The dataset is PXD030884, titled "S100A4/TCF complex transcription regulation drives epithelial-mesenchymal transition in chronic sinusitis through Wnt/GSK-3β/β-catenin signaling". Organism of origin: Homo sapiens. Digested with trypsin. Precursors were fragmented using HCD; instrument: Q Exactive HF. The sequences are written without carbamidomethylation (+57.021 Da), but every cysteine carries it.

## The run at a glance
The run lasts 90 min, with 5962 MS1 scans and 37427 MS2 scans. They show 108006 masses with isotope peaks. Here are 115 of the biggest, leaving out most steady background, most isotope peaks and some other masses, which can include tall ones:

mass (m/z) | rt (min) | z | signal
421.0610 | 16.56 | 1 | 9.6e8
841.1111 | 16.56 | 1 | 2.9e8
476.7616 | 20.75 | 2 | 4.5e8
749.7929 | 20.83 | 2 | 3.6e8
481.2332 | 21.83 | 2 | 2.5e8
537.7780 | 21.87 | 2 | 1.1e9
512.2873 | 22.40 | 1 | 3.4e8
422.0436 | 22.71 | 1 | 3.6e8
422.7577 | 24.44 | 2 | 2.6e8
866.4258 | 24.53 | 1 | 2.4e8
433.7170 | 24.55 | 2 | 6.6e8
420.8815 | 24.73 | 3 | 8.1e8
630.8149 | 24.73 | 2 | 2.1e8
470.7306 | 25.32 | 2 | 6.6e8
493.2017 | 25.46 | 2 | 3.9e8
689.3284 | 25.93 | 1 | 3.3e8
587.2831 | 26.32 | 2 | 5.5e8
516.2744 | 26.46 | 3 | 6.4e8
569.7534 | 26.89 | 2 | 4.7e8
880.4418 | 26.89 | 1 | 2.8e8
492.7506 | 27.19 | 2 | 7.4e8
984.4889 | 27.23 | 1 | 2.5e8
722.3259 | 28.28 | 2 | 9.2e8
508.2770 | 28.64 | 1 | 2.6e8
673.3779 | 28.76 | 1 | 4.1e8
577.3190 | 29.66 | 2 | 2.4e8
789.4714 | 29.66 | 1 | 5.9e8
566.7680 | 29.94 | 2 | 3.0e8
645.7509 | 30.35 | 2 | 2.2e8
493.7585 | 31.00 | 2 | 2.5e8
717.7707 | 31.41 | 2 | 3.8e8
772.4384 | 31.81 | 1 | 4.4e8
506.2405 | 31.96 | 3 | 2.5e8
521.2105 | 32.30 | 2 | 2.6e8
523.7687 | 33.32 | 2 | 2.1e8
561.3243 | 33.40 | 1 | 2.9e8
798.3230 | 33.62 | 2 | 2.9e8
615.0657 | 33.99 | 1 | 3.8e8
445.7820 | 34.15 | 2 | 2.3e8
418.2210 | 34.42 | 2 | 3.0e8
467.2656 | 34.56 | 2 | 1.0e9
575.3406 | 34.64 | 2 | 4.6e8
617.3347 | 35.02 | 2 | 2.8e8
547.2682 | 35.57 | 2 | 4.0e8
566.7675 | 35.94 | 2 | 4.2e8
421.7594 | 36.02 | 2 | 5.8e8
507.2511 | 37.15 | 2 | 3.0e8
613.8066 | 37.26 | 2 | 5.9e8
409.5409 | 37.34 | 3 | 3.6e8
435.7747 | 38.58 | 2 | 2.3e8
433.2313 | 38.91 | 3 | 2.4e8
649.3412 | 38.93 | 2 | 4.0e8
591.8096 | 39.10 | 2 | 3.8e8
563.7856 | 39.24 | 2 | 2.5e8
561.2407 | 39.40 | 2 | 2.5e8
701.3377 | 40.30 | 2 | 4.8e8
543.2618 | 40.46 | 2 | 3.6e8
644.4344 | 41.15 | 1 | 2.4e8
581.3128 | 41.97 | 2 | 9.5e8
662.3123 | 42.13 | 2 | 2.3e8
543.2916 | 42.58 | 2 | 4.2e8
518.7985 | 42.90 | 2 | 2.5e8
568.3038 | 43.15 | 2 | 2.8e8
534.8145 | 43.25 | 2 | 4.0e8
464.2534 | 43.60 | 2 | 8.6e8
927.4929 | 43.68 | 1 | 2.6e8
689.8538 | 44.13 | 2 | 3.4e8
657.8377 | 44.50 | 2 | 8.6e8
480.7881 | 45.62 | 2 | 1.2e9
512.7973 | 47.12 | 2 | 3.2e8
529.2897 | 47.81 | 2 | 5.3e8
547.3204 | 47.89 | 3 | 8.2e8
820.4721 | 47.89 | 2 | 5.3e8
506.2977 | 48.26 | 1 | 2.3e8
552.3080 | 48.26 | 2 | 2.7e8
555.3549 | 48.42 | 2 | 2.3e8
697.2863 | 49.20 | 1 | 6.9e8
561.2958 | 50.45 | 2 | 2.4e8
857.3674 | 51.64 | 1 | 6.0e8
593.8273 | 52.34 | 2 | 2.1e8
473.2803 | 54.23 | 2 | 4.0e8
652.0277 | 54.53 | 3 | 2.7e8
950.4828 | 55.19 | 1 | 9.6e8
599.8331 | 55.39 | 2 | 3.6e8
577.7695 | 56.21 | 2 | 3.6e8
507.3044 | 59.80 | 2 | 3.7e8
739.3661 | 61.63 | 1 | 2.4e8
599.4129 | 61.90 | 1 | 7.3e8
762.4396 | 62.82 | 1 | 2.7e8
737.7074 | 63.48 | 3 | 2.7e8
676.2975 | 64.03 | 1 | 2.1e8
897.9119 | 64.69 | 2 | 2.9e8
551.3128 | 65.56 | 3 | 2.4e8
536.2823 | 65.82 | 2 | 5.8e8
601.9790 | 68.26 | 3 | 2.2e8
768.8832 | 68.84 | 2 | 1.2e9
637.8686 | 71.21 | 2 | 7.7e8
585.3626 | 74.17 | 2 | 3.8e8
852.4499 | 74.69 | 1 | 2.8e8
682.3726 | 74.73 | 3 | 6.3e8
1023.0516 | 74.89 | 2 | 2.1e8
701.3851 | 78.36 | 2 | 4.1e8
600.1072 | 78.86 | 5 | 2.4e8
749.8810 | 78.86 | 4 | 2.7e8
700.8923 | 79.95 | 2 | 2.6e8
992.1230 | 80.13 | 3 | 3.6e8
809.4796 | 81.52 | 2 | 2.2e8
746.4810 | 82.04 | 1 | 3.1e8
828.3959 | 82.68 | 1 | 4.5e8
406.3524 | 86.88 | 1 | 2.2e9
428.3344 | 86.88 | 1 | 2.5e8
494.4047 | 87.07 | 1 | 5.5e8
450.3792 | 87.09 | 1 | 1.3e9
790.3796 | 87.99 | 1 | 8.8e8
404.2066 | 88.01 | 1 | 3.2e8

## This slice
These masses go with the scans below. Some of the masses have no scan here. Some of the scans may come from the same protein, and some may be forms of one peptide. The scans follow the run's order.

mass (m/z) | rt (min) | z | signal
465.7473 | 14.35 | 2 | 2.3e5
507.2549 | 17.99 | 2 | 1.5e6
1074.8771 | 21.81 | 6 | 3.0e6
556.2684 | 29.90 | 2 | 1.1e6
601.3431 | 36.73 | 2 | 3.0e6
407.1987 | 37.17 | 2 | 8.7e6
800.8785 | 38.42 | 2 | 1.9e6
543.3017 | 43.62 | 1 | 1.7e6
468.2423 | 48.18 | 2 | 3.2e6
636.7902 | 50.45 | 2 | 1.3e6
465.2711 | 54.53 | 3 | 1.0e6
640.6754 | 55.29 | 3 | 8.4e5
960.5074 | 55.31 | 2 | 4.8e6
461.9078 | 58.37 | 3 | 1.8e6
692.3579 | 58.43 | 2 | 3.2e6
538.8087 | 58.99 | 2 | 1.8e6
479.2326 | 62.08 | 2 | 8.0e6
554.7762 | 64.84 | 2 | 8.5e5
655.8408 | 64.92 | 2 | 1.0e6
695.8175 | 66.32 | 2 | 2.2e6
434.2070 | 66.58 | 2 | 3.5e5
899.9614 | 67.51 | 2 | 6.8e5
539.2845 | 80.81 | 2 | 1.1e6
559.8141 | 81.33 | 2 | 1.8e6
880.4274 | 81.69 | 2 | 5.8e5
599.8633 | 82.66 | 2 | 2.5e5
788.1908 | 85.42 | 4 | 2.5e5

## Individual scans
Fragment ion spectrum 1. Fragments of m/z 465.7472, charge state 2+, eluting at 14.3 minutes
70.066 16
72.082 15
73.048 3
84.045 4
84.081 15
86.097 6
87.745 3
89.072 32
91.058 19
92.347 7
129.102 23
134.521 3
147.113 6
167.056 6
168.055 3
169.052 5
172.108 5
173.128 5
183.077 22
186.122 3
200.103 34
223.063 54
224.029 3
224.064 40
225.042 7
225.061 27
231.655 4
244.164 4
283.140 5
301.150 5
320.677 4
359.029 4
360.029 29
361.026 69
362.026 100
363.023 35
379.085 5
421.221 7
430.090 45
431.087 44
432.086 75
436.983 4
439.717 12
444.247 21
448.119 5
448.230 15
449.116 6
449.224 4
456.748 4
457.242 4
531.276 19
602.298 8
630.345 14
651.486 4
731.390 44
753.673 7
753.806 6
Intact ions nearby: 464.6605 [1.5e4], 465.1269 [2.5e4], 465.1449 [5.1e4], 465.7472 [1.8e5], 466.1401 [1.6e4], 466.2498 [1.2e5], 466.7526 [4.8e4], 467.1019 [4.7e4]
Peptide matches:
* AQTVSPAEK (0.99)
Peak assignments: 70.066 is imm. P, 72.082 is imm. V, 84.045 is imm. E-18, 84.081 is imm. K-17, 129.102 is y1-18, 147.113 is y1, 172.108 is a2, 183.077 is b2-17, 200.103 is b2, 283.140 is b3-18, 301.150 is b3, 421.221 is y8-18^2, 444.247 is y4, 531.276 is y5, 630.345 is y6, 731.390 is y7

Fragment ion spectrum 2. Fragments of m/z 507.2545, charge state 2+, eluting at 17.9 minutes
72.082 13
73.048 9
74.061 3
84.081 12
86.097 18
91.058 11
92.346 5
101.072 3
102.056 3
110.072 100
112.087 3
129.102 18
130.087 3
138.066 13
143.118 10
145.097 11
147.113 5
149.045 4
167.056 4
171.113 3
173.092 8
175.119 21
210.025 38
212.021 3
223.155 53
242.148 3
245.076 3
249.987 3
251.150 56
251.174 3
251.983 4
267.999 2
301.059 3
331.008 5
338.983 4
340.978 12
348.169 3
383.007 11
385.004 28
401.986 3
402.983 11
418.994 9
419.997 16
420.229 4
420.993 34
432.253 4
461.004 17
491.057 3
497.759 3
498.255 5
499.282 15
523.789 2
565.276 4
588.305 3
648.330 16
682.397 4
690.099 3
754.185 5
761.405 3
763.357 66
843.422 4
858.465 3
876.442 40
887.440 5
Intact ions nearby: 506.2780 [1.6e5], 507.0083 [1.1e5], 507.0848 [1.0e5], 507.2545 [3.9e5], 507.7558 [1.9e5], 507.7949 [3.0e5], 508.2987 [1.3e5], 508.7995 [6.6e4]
Peptide matches:
* HLDSEASVR (0.99)
Peak assignments: 72.082 is imm. V, 86.097 is imm. L/I, 102.056 is imm. E, 110.072 is imm. H, 112.087 is imm. R-17, 175.119 is y1, 223.155 is a2, 251.150 is b2, 348.169 is b3-18, 432.253 is y4, 648.330 is y6, 763.357 is y7, 876.442 is y8

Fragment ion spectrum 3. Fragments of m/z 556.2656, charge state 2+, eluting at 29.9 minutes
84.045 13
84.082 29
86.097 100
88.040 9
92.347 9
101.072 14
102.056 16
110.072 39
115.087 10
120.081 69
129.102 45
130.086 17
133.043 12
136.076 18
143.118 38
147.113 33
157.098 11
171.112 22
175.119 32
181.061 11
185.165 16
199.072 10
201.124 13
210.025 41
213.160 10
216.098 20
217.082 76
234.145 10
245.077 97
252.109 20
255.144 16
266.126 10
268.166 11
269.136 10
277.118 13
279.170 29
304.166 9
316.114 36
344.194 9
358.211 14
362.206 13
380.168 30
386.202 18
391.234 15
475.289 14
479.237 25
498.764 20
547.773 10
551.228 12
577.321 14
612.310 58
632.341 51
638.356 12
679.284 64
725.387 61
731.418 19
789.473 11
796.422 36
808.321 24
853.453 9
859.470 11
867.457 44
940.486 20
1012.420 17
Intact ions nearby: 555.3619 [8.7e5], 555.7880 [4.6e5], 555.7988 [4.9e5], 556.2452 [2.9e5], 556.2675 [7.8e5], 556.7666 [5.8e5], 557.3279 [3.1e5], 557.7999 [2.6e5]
Peptide matches:
* DEAASYIQSK (0.99)
Peak assignments: 84.045 is imm. E-18, 84.082 is imm. K-17, 86.097 is imm. L/I, 88.040 is a1, 101.072 is imm. Q, 102.056 is imm. E, 129.102 is y1-18, 130.086 is y1-17, 136.076 is imm. Y, 147.113 is y1, 217.082 is a2, 234.145 is y2, 245.077 is b2, 316.114 is b3, 344.194 is y3-18, 362.206 is y3, 475.289 is y4, 638.356 is y5, 725.387 is y6, 796.422 is y7, 867.457 is y8

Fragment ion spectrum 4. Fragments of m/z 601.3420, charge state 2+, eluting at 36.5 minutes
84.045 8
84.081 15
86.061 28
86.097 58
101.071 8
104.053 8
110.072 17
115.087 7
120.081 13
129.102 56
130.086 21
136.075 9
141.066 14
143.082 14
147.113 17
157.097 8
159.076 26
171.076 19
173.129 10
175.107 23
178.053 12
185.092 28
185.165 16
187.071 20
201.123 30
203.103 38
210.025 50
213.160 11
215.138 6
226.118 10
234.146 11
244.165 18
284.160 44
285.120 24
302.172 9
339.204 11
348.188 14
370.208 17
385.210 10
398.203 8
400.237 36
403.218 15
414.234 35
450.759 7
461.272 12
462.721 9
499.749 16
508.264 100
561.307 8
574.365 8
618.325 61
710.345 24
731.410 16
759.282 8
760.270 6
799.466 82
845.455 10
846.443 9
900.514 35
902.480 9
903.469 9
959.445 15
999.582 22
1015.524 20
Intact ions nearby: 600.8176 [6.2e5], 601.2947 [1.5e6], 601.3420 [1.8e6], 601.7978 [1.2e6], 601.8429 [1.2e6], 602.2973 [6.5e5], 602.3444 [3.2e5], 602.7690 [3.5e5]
Peptide matches:
* TTVTPQIINSK (0.99)
Peak assignments: 84.045 is imm. Q-17, 84.081 is imm. K-17, 86.097 is imm. L/I, 101.071 is imm. Q, 129.102 is y1-18, 130.086 is y1-17, 147.113 is y1, 175.107 is a2, 185.092 is b2-18, 203.103 is b2, 234.146 is y2, 284.160 is b3-18, 302.172 is b3, 339.204 is PQI internal, 348.188 is y3, 385.210 is b4-18, 400.237 is y7^2, 403.218 is b4, 450.759 is y8^2, 461.272 is y4, 799.466 is y7, 900.514 is y8, 999.582 is y9

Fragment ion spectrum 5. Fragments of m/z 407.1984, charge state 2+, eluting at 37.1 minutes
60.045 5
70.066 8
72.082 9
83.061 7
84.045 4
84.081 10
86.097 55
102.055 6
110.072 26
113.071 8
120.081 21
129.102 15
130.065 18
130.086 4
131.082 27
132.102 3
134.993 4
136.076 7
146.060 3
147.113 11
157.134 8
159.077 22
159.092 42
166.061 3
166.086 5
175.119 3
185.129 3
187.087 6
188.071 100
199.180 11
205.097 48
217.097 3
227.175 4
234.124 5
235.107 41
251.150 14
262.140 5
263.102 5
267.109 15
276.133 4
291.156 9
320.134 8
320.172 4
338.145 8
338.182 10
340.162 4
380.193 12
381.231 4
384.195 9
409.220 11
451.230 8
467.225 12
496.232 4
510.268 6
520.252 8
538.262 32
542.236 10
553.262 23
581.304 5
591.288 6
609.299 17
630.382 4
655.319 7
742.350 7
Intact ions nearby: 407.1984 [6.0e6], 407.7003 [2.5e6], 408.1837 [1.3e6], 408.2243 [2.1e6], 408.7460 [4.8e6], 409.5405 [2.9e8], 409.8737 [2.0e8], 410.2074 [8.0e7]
Peptide matches:
* ASIHEAW (0.80)
* ASLHEAW (0.15)
The sequence fits with Ile and with Leu.
Peak assignments, taking the likeliest candidate: 60.045 is imm. S, 84.045 is imm. E-18, 86.097 is imm. L/I, 102.055 is imm. E, 110.072 is imm. H, 131.082 is a2, 159.077 is b2, 159.092 is imm. W, 187.087 is y1-18, 205.097 is y1, 276.133 is y2, 320.134 is HEA-18 internal, 320.172 is SIH-18 internal, 338.145 is HEA internal, 338.182 is SIH internal, 380.193 is IHE internal, 409.220 is b4, 451.230 is IHEA internal, 467.225 is SIHE internal, 510.268 is a5, 520.252 is b5-18, 538.262 is b5, 542.236 is y4, 581.304 is a6, 591.288 is b6-18, 609.299 is b6, 655.319 is y5, 742.350 is y6

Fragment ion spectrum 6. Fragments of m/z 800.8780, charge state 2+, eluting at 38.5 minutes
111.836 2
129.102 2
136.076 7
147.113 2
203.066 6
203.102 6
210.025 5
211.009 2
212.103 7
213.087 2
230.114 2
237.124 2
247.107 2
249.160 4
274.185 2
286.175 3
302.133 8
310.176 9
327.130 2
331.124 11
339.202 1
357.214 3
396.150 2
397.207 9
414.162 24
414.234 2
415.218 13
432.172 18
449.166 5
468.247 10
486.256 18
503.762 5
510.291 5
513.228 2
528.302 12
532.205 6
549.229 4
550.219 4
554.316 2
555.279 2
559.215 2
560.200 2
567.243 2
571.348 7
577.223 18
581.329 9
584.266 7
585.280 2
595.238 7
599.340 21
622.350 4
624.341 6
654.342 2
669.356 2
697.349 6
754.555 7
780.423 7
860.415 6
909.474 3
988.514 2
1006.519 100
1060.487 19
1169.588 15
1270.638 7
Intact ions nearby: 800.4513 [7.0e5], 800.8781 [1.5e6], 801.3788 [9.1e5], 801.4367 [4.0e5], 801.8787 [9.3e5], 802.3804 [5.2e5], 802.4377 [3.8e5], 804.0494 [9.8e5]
Peptide matches:
* SDQTYPEGTQAIYK (0.99)
Peak assignments: 129.102 is y1-18, 136.076 is imm. Y, 147.113 is y1, 203.066 is b2, 212.103 is QT-18 internal, 230.114 is QT internal, 310.176 is y2, 331.124 is b3, 414.162 is b4-18, 414.234 is TQAI internal, 432.172 is b4, 503.762 is y9^2, 513.228 is PEGTQ internal, 567.243 is a5, 577.223 is b5-18, 584.266 is PEGTQA internal, 595.238 is b5, 622.350 is y5, 780.423 is y7, 909.474 is y8, 988.514 is y9-18, 1006.519 is y9, 1169.588 is y10, 1270.638 is y11

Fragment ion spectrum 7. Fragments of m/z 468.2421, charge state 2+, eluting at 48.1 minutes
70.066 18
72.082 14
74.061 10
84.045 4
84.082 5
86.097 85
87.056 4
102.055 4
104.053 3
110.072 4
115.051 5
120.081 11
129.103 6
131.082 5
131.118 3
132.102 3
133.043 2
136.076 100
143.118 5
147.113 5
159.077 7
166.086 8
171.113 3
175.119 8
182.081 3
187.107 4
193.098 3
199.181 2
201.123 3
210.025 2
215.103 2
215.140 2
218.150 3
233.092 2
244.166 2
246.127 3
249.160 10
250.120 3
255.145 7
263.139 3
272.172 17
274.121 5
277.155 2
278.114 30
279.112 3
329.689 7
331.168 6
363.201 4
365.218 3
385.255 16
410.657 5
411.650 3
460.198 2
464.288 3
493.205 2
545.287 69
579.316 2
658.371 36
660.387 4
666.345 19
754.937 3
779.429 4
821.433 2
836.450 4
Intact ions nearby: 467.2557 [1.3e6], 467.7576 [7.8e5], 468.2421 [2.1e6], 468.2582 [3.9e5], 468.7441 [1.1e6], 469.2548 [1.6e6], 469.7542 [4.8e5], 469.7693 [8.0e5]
Peptide matches:
* GGYLCLPR (0.50)
* GGYLCIPR (0.50)
The sequence fits with Ile and with Leu.
Peak assignments, taking the likeliest candidate: 70.066 is imm. P, 86.097 is imm. L/I, 87.056 is a2, 115.051 is b2, 133.043 is imm. C(cam), 136.076 is imm. Y, 175.119 is y1, 246.127 is LC-28 internal, 249.160 is YL-28 internal, 250.120 is a3, 255.145 is y2-17, 272.172 is y2, 274.121 is LC internal, 277.155 is YL internal, 278.114 is b3, 329.689 is y5^2, 385.255 is y3, 545.287 is y4, 658.371 is y5, 821.433 is y6

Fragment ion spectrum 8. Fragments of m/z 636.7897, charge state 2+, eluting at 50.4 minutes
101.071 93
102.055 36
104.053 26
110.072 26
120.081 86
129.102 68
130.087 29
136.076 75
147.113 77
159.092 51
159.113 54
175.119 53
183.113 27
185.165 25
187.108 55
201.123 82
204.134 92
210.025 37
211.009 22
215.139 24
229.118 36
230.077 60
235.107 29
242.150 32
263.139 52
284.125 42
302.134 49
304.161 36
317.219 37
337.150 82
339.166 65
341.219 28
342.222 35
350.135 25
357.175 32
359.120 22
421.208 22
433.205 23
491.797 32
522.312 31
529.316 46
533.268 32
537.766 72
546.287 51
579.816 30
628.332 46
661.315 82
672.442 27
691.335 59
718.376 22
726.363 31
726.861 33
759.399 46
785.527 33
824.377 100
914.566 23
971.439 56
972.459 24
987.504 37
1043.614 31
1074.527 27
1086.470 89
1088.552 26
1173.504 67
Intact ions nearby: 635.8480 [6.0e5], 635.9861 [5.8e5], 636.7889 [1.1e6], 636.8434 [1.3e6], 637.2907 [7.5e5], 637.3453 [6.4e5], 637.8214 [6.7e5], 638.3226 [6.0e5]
Peptide matches:
* VSDFYDIEER (0.99)
Peak assignments: 102.055 is imm. E, 120.081 is imm. F, 136.076 is imm. Y, 159.113 is a2, 175.119 is y1, 187.108 is b2, 284.125 is b3-18, 302.134 is b3, 304.161 is y2, 350.135 is SDF internal, 433.205 is y3, 546.287 is y4, 661.315 is y5, 824.377 is y6, 971.439 is y7, 1086.470 is y8, 1173.504 is y9

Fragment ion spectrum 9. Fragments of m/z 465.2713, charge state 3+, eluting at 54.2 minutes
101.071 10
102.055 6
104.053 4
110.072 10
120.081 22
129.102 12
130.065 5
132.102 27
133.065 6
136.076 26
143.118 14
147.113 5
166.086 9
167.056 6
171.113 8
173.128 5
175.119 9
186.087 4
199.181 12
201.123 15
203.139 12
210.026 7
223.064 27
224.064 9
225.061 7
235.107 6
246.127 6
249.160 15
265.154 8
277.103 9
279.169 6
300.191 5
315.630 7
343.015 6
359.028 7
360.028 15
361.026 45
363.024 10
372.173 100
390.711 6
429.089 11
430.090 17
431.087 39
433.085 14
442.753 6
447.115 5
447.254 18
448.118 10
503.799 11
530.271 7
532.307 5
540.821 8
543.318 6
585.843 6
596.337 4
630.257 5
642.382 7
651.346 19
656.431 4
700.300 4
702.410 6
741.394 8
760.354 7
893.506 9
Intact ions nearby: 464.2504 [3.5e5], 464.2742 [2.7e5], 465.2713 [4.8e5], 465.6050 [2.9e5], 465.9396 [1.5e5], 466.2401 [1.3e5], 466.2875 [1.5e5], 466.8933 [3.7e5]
Peptide matches:
* KLMHQAALLGQAL (0.90)
Peak assignments: 101.071 is imm. Q, 104.053 is imm. M, 110.072 is imm. H, 132.102 is y1, 203.139 is y2, 390.711 is b7^2, 447.254 is b8^2, 503.799 is b9^2, 532.307 is b10^2, 596.337 is b11^2, 893.506 is b8

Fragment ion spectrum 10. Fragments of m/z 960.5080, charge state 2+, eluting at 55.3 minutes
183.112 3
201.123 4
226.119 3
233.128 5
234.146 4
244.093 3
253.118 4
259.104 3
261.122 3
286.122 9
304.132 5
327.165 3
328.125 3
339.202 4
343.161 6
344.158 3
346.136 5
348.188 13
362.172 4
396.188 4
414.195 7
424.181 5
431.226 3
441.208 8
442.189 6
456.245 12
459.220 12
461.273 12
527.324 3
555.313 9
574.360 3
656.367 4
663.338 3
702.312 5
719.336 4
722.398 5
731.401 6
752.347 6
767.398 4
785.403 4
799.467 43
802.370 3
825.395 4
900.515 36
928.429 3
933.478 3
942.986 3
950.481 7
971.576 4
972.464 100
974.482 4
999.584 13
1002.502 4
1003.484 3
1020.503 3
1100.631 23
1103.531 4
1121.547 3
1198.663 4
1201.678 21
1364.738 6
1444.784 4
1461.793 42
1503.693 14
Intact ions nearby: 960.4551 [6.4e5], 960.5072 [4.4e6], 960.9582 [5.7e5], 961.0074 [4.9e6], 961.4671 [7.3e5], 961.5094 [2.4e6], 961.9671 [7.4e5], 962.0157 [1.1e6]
Relative to scan 4, this peptide measures about 718.33 Da heavier. The peaks in common include scan 4's y2, y3, y4, y7, y8 and y9. Shifted by that mass: that scan's b3 to 1020.503 (b10 here), b4 to 1121.547 (b11 here).
Peptide matches:
* LSGSNPYTTVTPQIINSK (0.99)
Peak assignments: 183.112 is b2-18, 201.123 is b2, 226.119 is PQ internal, 233.128 is PY-28 internal, 234.146 is y2, 259.104 is GSN internal, 261.122 is PY internal, 327.165 is b4-18, 339.202 is PQI internal, 344.158 is PYT-18 internal, 346.136 is SGSN internal, 348.188 is y3, 362.172 is PYT internal, 431.226 is a5, 441.208 is b5-18, 442.189 is b5-17, 459.220 is b5, 461.273 is y4, 574.360 is y5, 663.338 is PYTTVT internal, 702.312 is b7-17, 719.336 is b7, 722.398 is y13-18^2, 731.401 is y13^2, 799.467 is y7, 802.370 is b8-18, 900.515 is y8, 999.584 is y9, 1020.503 is b10, 1100.631 is y10, 1103.531 is b11-18, 1121.547 is b11, 1201.678 is y11, 1364.738 is y12, 1461.793 is y13

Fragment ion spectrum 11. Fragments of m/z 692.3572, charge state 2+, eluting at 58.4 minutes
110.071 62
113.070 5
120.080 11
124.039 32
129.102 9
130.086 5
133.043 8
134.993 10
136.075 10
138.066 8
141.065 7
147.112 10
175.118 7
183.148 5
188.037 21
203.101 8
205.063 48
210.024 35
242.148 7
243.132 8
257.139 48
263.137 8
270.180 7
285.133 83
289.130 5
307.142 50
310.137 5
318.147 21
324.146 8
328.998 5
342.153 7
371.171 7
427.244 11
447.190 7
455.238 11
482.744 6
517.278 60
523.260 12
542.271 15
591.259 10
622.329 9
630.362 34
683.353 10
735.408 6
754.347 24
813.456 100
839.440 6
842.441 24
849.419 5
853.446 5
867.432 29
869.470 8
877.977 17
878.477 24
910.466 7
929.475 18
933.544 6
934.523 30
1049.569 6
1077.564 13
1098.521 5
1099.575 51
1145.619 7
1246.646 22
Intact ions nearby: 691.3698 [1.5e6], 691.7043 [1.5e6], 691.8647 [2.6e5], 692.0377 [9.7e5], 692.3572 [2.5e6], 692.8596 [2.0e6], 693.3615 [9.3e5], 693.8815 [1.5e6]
Peptide matches:
* HFGLSPDLPICK (0.99)
Peak assignments: 110.071 is imm. H, 120.080 is imm. F, 129.102 is y1-18, 130.086 is y1-17, 133.043 is imm. C(cam), 147.112 is y1, 257.139 is a2, 285.133 is b2, 289.130 is y2-18, 307.142 is y2, 324.146 is b3-18, 342.153 is b3, 371.171 is PIC internal, 427.244 is a4, 455.238 is b4, 482.744 is b9^2, 517.278 is y4, 542.271 is b5, 630.362 is y5, 683.353 is p-18^2, 754.347 is b7, 839.440 is a8, 842.441 is y7, 849.419 is b8-18, 867.432 is b8, 929.475 is y8, 1049.569 is a10, 1077.564 is b10, 1099.575 is y10, 1246.646 is y11

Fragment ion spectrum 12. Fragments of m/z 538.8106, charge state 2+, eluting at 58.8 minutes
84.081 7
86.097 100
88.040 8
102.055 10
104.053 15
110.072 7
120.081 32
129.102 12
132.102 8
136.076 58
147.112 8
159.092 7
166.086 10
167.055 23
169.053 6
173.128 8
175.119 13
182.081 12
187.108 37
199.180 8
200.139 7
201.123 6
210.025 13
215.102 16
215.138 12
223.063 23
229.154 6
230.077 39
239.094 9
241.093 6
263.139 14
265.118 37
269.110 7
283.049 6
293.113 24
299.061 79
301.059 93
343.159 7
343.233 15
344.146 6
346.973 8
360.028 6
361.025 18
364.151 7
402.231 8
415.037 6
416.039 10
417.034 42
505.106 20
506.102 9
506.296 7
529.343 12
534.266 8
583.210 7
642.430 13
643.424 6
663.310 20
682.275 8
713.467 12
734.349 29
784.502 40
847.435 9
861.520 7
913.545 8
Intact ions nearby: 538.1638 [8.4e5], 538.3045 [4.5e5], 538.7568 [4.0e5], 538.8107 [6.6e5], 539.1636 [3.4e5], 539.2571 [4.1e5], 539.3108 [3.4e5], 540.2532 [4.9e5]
Peptide matches:
* YEAALLQLR (0.90)
Peak assignments: 86.097 is imm. L/I, 102.055 is imm. E, 136.076 is imm. Y, 175.119 is y1, 265.118 is a2, 293.113 is b2, 364.151 is b3, 529.343 is y4, 642.430 is y5, 713.467 is y6, 784.502 is y7, 913.545 is y8

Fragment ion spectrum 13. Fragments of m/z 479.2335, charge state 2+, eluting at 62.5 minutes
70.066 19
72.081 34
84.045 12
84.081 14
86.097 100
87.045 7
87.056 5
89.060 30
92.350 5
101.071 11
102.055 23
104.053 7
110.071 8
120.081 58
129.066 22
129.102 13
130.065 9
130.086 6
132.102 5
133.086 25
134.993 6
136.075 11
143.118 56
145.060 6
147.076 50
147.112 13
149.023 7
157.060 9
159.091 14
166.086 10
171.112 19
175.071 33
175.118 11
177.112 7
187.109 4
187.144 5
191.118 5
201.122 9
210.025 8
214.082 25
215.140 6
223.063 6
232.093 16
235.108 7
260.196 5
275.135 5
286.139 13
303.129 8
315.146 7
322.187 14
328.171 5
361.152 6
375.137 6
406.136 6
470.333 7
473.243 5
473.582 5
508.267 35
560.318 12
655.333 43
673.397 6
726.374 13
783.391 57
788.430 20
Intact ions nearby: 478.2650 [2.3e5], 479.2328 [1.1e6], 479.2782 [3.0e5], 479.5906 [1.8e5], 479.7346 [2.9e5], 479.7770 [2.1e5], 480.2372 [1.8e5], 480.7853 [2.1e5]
Peptide matches:
* SSGAFWFR (0.99)
Peak assignments: 120.081 is imm. F, 147.076 is a2, 157.060 is b2-18, 159.091 is imm. W, 175.071 is b2, 175.118 is y1, 214.082 is b3-18, 232.093 is b3, 275.135 is a4, 303.129 is b4, 322.187 is y2, 328.171 is y4^2, 508.267 is y3, 655.333 is y4, 726.374 is y5, 783.391 is y6

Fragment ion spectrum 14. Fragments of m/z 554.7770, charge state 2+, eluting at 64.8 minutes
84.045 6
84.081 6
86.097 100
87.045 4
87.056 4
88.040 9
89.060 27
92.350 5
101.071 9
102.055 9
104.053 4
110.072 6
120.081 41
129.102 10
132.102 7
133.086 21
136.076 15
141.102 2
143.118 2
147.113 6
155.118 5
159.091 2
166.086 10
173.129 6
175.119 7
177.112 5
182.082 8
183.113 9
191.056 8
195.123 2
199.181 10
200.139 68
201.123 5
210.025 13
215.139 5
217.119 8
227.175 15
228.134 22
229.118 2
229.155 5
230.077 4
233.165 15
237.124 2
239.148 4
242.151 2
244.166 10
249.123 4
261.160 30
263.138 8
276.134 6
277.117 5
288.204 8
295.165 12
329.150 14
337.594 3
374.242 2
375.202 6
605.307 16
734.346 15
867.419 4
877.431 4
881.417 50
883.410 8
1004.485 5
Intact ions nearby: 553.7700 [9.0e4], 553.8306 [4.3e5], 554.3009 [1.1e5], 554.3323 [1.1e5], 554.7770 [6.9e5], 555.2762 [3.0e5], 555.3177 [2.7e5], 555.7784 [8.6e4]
Peptide matches:
* NIFEGMELR (0.98)
Peak assignments: 84.045 is imm. E-18, 86.097 is imm. L/I, 87.056 is a1, 102.055 is imm. E, 104.053 is imm. M, 120.081 is imm. F, 175.119 is y1, 200.139 is a2, 228.134 is b2, 233.165 is IF-28 internal, 249.123 is FE-28 internal, 261.160 is IF internal, 277.117 is FE internal, 288.204 is y2, 375.202 is b3, 605.307 is y5, 734.346 is y6, 881.417 is y7

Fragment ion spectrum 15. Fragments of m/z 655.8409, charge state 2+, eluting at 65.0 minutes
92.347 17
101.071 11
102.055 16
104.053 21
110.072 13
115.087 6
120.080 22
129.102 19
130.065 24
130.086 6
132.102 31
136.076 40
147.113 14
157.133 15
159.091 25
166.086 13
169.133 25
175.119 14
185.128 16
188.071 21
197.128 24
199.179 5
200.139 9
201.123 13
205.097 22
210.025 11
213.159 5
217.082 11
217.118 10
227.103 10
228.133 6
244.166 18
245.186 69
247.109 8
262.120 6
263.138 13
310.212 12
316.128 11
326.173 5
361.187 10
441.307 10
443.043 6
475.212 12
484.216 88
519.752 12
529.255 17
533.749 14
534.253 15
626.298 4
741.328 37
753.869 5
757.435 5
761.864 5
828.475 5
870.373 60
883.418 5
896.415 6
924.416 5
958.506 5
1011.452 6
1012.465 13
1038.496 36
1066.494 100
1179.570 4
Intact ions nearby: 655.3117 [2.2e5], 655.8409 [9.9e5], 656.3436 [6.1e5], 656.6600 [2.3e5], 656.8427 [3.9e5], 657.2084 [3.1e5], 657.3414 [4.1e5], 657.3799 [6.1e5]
Peptide matches:
* AWRDPDEPVLL (0.99)
Peak assignments: 102.055 is imm. E, 132.102 is y1, 159.091 is imm. W, 169.133 is PV-28 internal, 197.128 is PV internal, 213.159 is VL internal, 227.103 is EP internal, 245.186 is y2, 310.212 is PVL internal, 326.173 is EPV internal, 441.307 is y4, 475.212 is b8-18^2, 484.216 is b8^2, 529.255 is b4, 533.749 is b9^2, 534.253 is b9^2 iso1, 626.298 is b5, 741.328 is b6, 870.373 is b7, 1038.496 is a9, 1066.494 is b9, 1179.570 is b10

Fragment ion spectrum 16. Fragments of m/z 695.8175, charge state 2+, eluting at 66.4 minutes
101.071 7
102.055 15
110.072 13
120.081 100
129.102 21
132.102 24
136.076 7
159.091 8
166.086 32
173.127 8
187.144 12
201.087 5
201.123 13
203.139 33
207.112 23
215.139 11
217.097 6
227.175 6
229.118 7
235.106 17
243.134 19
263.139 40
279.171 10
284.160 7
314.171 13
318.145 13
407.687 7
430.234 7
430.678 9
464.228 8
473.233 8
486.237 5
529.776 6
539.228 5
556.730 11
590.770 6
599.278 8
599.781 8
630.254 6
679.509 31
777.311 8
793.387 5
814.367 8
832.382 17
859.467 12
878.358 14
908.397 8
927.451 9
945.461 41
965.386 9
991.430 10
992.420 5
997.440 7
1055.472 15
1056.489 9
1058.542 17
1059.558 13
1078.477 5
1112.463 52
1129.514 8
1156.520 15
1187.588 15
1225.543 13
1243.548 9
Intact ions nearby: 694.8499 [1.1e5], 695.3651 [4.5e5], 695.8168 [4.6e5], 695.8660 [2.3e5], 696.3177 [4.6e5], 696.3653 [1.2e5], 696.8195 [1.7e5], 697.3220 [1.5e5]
Peptide matches:
* FSTFDRDQDLF (0.99)
Peak assignments: 101.071 is imm. Q, 120.081 is imm. F, 166.086 is y1, 207.112 is a2, 217.097 is b2-18, 235.106 is b2, 279.171 is y2, 318.145 is b3-18, 556.730 is b9^2, 793.387 is y6, 908.397 is y7, 997.440 is b8, 1055.472 is y8, 1112.463 is b9, 1156.520 is y9, 1225.543 is b10, 1243.548 is y10

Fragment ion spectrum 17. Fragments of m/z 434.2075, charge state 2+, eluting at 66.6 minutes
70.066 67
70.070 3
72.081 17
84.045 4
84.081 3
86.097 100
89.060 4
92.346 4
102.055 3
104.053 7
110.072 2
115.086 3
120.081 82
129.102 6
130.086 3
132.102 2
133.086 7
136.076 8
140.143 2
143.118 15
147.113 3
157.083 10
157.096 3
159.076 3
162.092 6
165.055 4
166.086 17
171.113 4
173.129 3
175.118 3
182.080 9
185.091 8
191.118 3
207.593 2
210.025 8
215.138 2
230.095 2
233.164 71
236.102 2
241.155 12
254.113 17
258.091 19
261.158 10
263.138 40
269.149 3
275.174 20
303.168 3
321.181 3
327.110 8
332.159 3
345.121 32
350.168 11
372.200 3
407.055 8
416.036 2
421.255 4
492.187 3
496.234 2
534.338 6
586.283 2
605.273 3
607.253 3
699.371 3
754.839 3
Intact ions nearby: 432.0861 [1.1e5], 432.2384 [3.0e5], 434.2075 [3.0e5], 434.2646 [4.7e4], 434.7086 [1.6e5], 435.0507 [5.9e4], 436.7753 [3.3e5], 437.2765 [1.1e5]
Peptide matches:
* FIPCSPF (0.80)
Peak assignments: 70.066 is imm. P, 86.097 is imm. L/I, 120.081 is imm. F, 157.096 is SP-28 internal, 166.086 is y1, 185.091 is SP internal, 230.095 is PC-28 internal, 233.164 is a2, 258.091 is PC internal, 261.158 is b2, 263.138 is y2, 327.110 is PCS-18 internal, 332.159 is y3-18, 345.121 is PCS internal, 350.168 is y3, 492.187 is y4-18, 605.273 is b5, 607.253 is y5

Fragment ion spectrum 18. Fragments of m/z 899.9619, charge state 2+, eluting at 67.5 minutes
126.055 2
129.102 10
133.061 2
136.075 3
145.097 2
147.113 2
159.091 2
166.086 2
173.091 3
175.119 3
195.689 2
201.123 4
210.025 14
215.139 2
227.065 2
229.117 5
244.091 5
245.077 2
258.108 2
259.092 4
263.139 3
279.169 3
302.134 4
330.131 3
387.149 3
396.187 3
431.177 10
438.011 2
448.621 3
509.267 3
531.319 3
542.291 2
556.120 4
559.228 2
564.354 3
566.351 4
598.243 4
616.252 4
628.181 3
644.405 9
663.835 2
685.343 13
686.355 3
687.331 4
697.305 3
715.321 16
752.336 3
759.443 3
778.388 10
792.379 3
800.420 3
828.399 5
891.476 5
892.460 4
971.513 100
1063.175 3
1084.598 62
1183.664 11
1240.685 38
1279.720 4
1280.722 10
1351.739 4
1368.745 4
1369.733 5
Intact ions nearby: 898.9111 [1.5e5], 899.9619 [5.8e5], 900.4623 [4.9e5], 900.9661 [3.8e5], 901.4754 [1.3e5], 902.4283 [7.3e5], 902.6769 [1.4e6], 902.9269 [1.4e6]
Peptide matches:
* TAEEQGVLPDDLSGVIR (0.99)
Peak assignments: 145.097 is a2, 173.091 is b2, 175.119 is y1, 201.123 is LS internal, 229.117 is DL internal, 258.108 is EQ internal, 259.092 is EE internal, 302.134 is b3, 330.131 is AEE internal, 387.149 is EEQ internal, 431.177 is b4, 531.319 is y5, 559.228 is b5, 598.243 is b6-18, 616.252 is b6, 644.405 is y6, 687.331 is a7, 697.305 is b7-18, 715.321 is b7, 759.443 is y7, 828.399 is b8, 971.513 is y9, 1084.598 is y10, 1183.664 is y11, 1240.685 is y12, 1368.745 is y13

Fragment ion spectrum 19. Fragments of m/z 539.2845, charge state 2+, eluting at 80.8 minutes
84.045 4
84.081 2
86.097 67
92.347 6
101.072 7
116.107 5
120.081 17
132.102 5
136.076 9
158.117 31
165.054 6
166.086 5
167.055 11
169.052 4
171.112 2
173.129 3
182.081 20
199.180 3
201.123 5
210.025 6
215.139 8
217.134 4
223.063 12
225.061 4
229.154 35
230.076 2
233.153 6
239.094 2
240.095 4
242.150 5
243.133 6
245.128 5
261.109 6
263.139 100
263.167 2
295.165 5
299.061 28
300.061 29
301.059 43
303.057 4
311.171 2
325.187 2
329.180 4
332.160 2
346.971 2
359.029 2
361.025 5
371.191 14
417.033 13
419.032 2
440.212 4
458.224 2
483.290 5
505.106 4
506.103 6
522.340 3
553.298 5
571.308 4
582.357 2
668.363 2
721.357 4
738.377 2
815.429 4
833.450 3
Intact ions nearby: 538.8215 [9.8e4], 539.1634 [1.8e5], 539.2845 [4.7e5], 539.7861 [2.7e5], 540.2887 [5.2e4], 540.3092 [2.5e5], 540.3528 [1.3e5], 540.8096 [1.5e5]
Peptide matches:
* IEQLSPFPF (0.50)
* LEQISPFPF (0.50)
The sequence fits with Ile and with Leu.
Peak assignments, taking the likeliest candidate: 84.045 is imm. E-18, 86.097 is imm. L/I, 101.072 is imm. Q, 120.081 is imm. F, 166.086 is y1, 215.139 is a2, 243.133 is b2, 245.128 is y2-18, 263.139 is y2, 311.171 is QLS-18 internal, 329.180 is QLS internal, 332.160 is SPF internal, 371.191 is b3, 458.224 is EQLS internal, 553.298 is b5-18, 571.308 is b5, 668.363 is b6, 815.429 is b7

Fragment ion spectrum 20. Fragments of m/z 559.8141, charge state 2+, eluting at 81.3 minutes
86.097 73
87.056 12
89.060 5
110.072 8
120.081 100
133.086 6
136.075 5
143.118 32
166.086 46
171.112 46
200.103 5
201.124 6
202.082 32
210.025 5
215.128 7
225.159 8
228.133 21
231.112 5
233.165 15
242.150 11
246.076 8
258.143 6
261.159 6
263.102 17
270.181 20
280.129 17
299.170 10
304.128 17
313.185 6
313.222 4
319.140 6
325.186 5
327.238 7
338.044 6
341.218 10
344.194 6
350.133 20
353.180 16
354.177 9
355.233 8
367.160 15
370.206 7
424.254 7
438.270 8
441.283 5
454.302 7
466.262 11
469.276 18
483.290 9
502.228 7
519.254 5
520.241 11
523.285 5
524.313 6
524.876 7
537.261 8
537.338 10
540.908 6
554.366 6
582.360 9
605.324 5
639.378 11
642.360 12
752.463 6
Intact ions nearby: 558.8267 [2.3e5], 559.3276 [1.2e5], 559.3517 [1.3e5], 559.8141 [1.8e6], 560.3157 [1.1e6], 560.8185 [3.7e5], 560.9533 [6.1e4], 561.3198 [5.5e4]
Peptide matches:
* GLVQALGLSNF (0.99)
Peak assignments: 86.097 is imm. L/I, 87.056 is imm. N, 120.081 is imm. F, 143.118 is a2, 166.086 is y1, 171.112 is b2, 200.103 is QA internal, 201.124 is LS internal, 202.082 is SN internal, 228.133 is VQ internal, 242.150 is ALG internal, 258.143 is GLS internal, 263.102 is y2-17, 270.181 is b3, 280.129 is y2, 299.170 is VQA internal, 313.185 is QAL internal, 341.218 is LVQ internal, 350.133 is y3-17, 355.233 is ALGL internal, 367.160 is y3, 370.206 is QALG internal, 441.283 is a5, 469.276 is b5, 519.254 is y5-18, 520.241 is y5-17, 537.261 is y5, 554.366 is a6, 582.360 is b6, 639.378 is b7, 752.463 is b8

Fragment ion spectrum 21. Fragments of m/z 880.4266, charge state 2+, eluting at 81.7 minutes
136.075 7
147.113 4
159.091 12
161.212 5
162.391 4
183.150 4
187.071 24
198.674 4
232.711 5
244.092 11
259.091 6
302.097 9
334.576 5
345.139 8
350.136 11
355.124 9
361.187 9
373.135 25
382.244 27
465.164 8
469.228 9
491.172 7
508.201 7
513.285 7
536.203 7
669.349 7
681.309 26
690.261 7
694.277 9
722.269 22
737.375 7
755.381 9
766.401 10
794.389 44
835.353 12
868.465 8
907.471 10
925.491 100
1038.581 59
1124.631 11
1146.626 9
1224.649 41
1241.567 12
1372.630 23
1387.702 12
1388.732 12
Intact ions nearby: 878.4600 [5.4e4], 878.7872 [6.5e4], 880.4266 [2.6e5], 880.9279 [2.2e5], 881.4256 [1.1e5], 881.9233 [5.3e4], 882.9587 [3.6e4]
Peptide matches:
* ADGEYWLGLQNMHLL (0.99)
Peak assignments: 136.075 is imm. Y, 159.091 is imm. W, 187.071 is b2, 244.092 is b3, 302.097 is DGE internal, 345.139 is a4, 350.136 is GEY internal, 355.124 is b4-18, 373.135 is b4, 382.244 is y3, 465.164 is DGEY internal, 508.201 is a5, 513.285 is y4, 536.203 is b5, 694.277 is a6, 722.269 is b6, 755.381 is y6, 835.353 is b7, 868.465 is y7, 925.491 is y8, 1038.581 is y9, 1224.649 is y10, 1387.702 is y11

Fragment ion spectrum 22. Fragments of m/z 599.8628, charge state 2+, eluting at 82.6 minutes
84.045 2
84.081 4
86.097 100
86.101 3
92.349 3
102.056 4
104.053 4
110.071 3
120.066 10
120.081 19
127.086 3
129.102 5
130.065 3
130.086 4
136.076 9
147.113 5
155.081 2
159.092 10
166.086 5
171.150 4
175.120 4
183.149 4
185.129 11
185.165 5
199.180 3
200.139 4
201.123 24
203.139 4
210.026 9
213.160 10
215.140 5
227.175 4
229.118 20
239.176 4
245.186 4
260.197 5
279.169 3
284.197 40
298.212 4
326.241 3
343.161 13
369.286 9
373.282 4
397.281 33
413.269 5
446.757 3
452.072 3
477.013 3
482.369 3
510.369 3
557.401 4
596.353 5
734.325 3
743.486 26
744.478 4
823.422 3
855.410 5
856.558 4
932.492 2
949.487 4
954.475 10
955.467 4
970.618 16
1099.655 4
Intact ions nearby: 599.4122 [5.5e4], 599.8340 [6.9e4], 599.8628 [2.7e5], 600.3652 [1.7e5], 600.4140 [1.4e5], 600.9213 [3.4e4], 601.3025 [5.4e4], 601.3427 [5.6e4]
Peptide matches:
* VENIWALLLK (0.99)
Peak assignments: 84.045 is imm. E-18, 84.081 is imm. K-17, 86.097 is imm. L/I, 102.056 is imm. E, 129.102 is y1-18, 130.086 is y1-17, 147.113 is y1, 159.092 is imm. W, 185.129 is AL internal, 199.180 is LL-28 internal, 201.123 is a2, 227.175 is LL internal, 229.118 is b2, 260.197 is y2, 298.212 is ALL internal, 343.161 is b3, 373.282 is y3, 557.401 is y5, 743.486 is y6, 856.558 is y7, 970.618 is y8, 1099.655 is y9

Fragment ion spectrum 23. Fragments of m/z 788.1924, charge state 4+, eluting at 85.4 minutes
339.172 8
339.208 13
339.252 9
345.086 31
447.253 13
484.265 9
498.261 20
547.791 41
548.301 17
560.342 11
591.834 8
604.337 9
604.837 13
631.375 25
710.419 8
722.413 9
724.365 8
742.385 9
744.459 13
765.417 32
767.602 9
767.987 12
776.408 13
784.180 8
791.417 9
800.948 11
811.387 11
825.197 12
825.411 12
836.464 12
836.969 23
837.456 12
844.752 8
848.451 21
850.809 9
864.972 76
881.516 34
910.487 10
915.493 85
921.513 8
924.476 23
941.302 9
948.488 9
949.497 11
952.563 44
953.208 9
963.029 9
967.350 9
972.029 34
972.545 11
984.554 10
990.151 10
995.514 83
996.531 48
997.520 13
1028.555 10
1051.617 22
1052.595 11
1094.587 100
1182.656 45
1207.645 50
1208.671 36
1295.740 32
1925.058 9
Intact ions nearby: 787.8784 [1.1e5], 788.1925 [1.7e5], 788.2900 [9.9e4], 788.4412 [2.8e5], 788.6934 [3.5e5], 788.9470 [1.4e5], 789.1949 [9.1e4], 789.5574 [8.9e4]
Peptide matches:
* AVLSKEYGFVLLTGAASFIMVAHLAINVSK (0.99)
Peak assignments: 447.253 is y4, 498.261 is b9^2, 547.791 is b10^2, 560.342 is y5, 591.834 is y11^2, 604.337 is b11^2, 604.837 is b11^2 iso1, 631.375 is y6, 744.459 is y7, 765.417 is y14^2, 791.417 is b7, 800.948 is y15^2, 836.464 is y16^2, 836.969 is y16^2 iso1, 848.451 is b8, 864.972 is y17^2, 881.516 is y8, 915.493 is y18^2, 952.563 is y9, 963.029 is y19-18^2, 972.029 is y19^2, 984.554 is b19^2, 995.514 is b9, 1051.617 is y10, 1094.587 is b10, 1182.656 is y11, 1295.740 is y12, 1925.058 is y19-18

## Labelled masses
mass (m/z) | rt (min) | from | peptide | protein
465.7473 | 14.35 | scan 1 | AQTVSPAEK | FSCN1
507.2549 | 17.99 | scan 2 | HLDSEASVR | LAMA5
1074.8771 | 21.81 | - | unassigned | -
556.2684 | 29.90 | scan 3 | DEAASYIQSK | GNAI2
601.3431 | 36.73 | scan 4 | TTVTPQIINSK | ACTN4
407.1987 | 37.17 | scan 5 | ASIHEAW (I or L uncertain) | ACTN4 (or a close relative)
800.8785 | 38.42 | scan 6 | SDQTYPEGTQAIYK | CFH
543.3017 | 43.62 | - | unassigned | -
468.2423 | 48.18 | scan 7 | GGYLCLPR (I or L uncertain) | FBLN5 (or a close relative)
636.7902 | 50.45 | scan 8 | VSDFYDIEER | MYLK
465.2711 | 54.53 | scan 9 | KLMHQAALLGQAL | TXNRD1 (or a close relative)
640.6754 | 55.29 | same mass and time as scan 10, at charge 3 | LSGSNPYTTVTPQIINSK | ACTN4
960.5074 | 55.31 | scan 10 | LSGSNPYTTVTPQIINSK | ACTN4
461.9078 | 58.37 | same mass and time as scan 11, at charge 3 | HFGLSPDLPICK | CFH
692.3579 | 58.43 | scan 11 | HFGLSPDLPICK | CFH
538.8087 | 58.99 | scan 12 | YEAALLQLR | LAMA5
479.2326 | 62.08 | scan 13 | SSGAFWFR | MFAP4
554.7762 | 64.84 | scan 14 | NIFEGMELR | DPYSL3
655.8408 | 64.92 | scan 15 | AWRDPDEPVLL | AKR1A1
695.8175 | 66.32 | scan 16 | FSTFDRDQDLF | MFAP4
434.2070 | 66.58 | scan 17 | FIPCSPF (uncertain) | DPYSL3, if the peptide is right
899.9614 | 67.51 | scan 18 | TAEEQGVLPDDLSGVIR | GNAI2
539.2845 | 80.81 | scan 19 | IEQLSPFPF (I or L uncertain) | OGDH (or a close relative)
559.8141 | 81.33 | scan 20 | GLVQALGLSNF | AKR1A1
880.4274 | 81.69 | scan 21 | ADGEYWLGLQNMHLL | MFAP4
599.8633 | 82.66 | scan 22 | VENIWALLLK | CAND1
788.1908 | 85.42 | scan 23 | AVLSKEYGFVLLTGAASFIMVAHLAINVSK | MGST3

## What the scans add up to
- Scans 2 and 12: 2 peptides of Laminin subunit alpha-5 (LAMA5, O15230). These scans cover residues 1018-1026 and 1166-1174 of its 3695 residues.
- Scans 3 and 18: 2 peptides of Guanine nucleotide-binding protein G(i) subunit alpha-2 (GNAI2, P04899). These scans cover residues 113-129 and 298-307 of its 355 residues.
- Scans 4, 5 and 10: 3 peptides of Alpha-actinin-4 (ACTN4, O43707). These scans cover residues 422-428 and 605-622 of its 911 residues. 1 of the peptides could also come from a close relative.
- Scans 6 and 11: 2 peptides of Complement factor H (CFH, P08603). These scans cover residues 38-51 and 613-624 of its 1231 residues.
- Scans 13, 16 and 21: 3 peptides of Microfibril-associated glycoprotein 4 (MFAP4, P55083). These scans cover residues 106-120, 185-195 and 203-210 of its 255 residues.
- Scans 15 and 20: 2 peptides of Aldo-keto reductase family 1 member A1 (AKR1A1, P14550). These scans cover residues 154-164 and 219-229 of its 325 residues.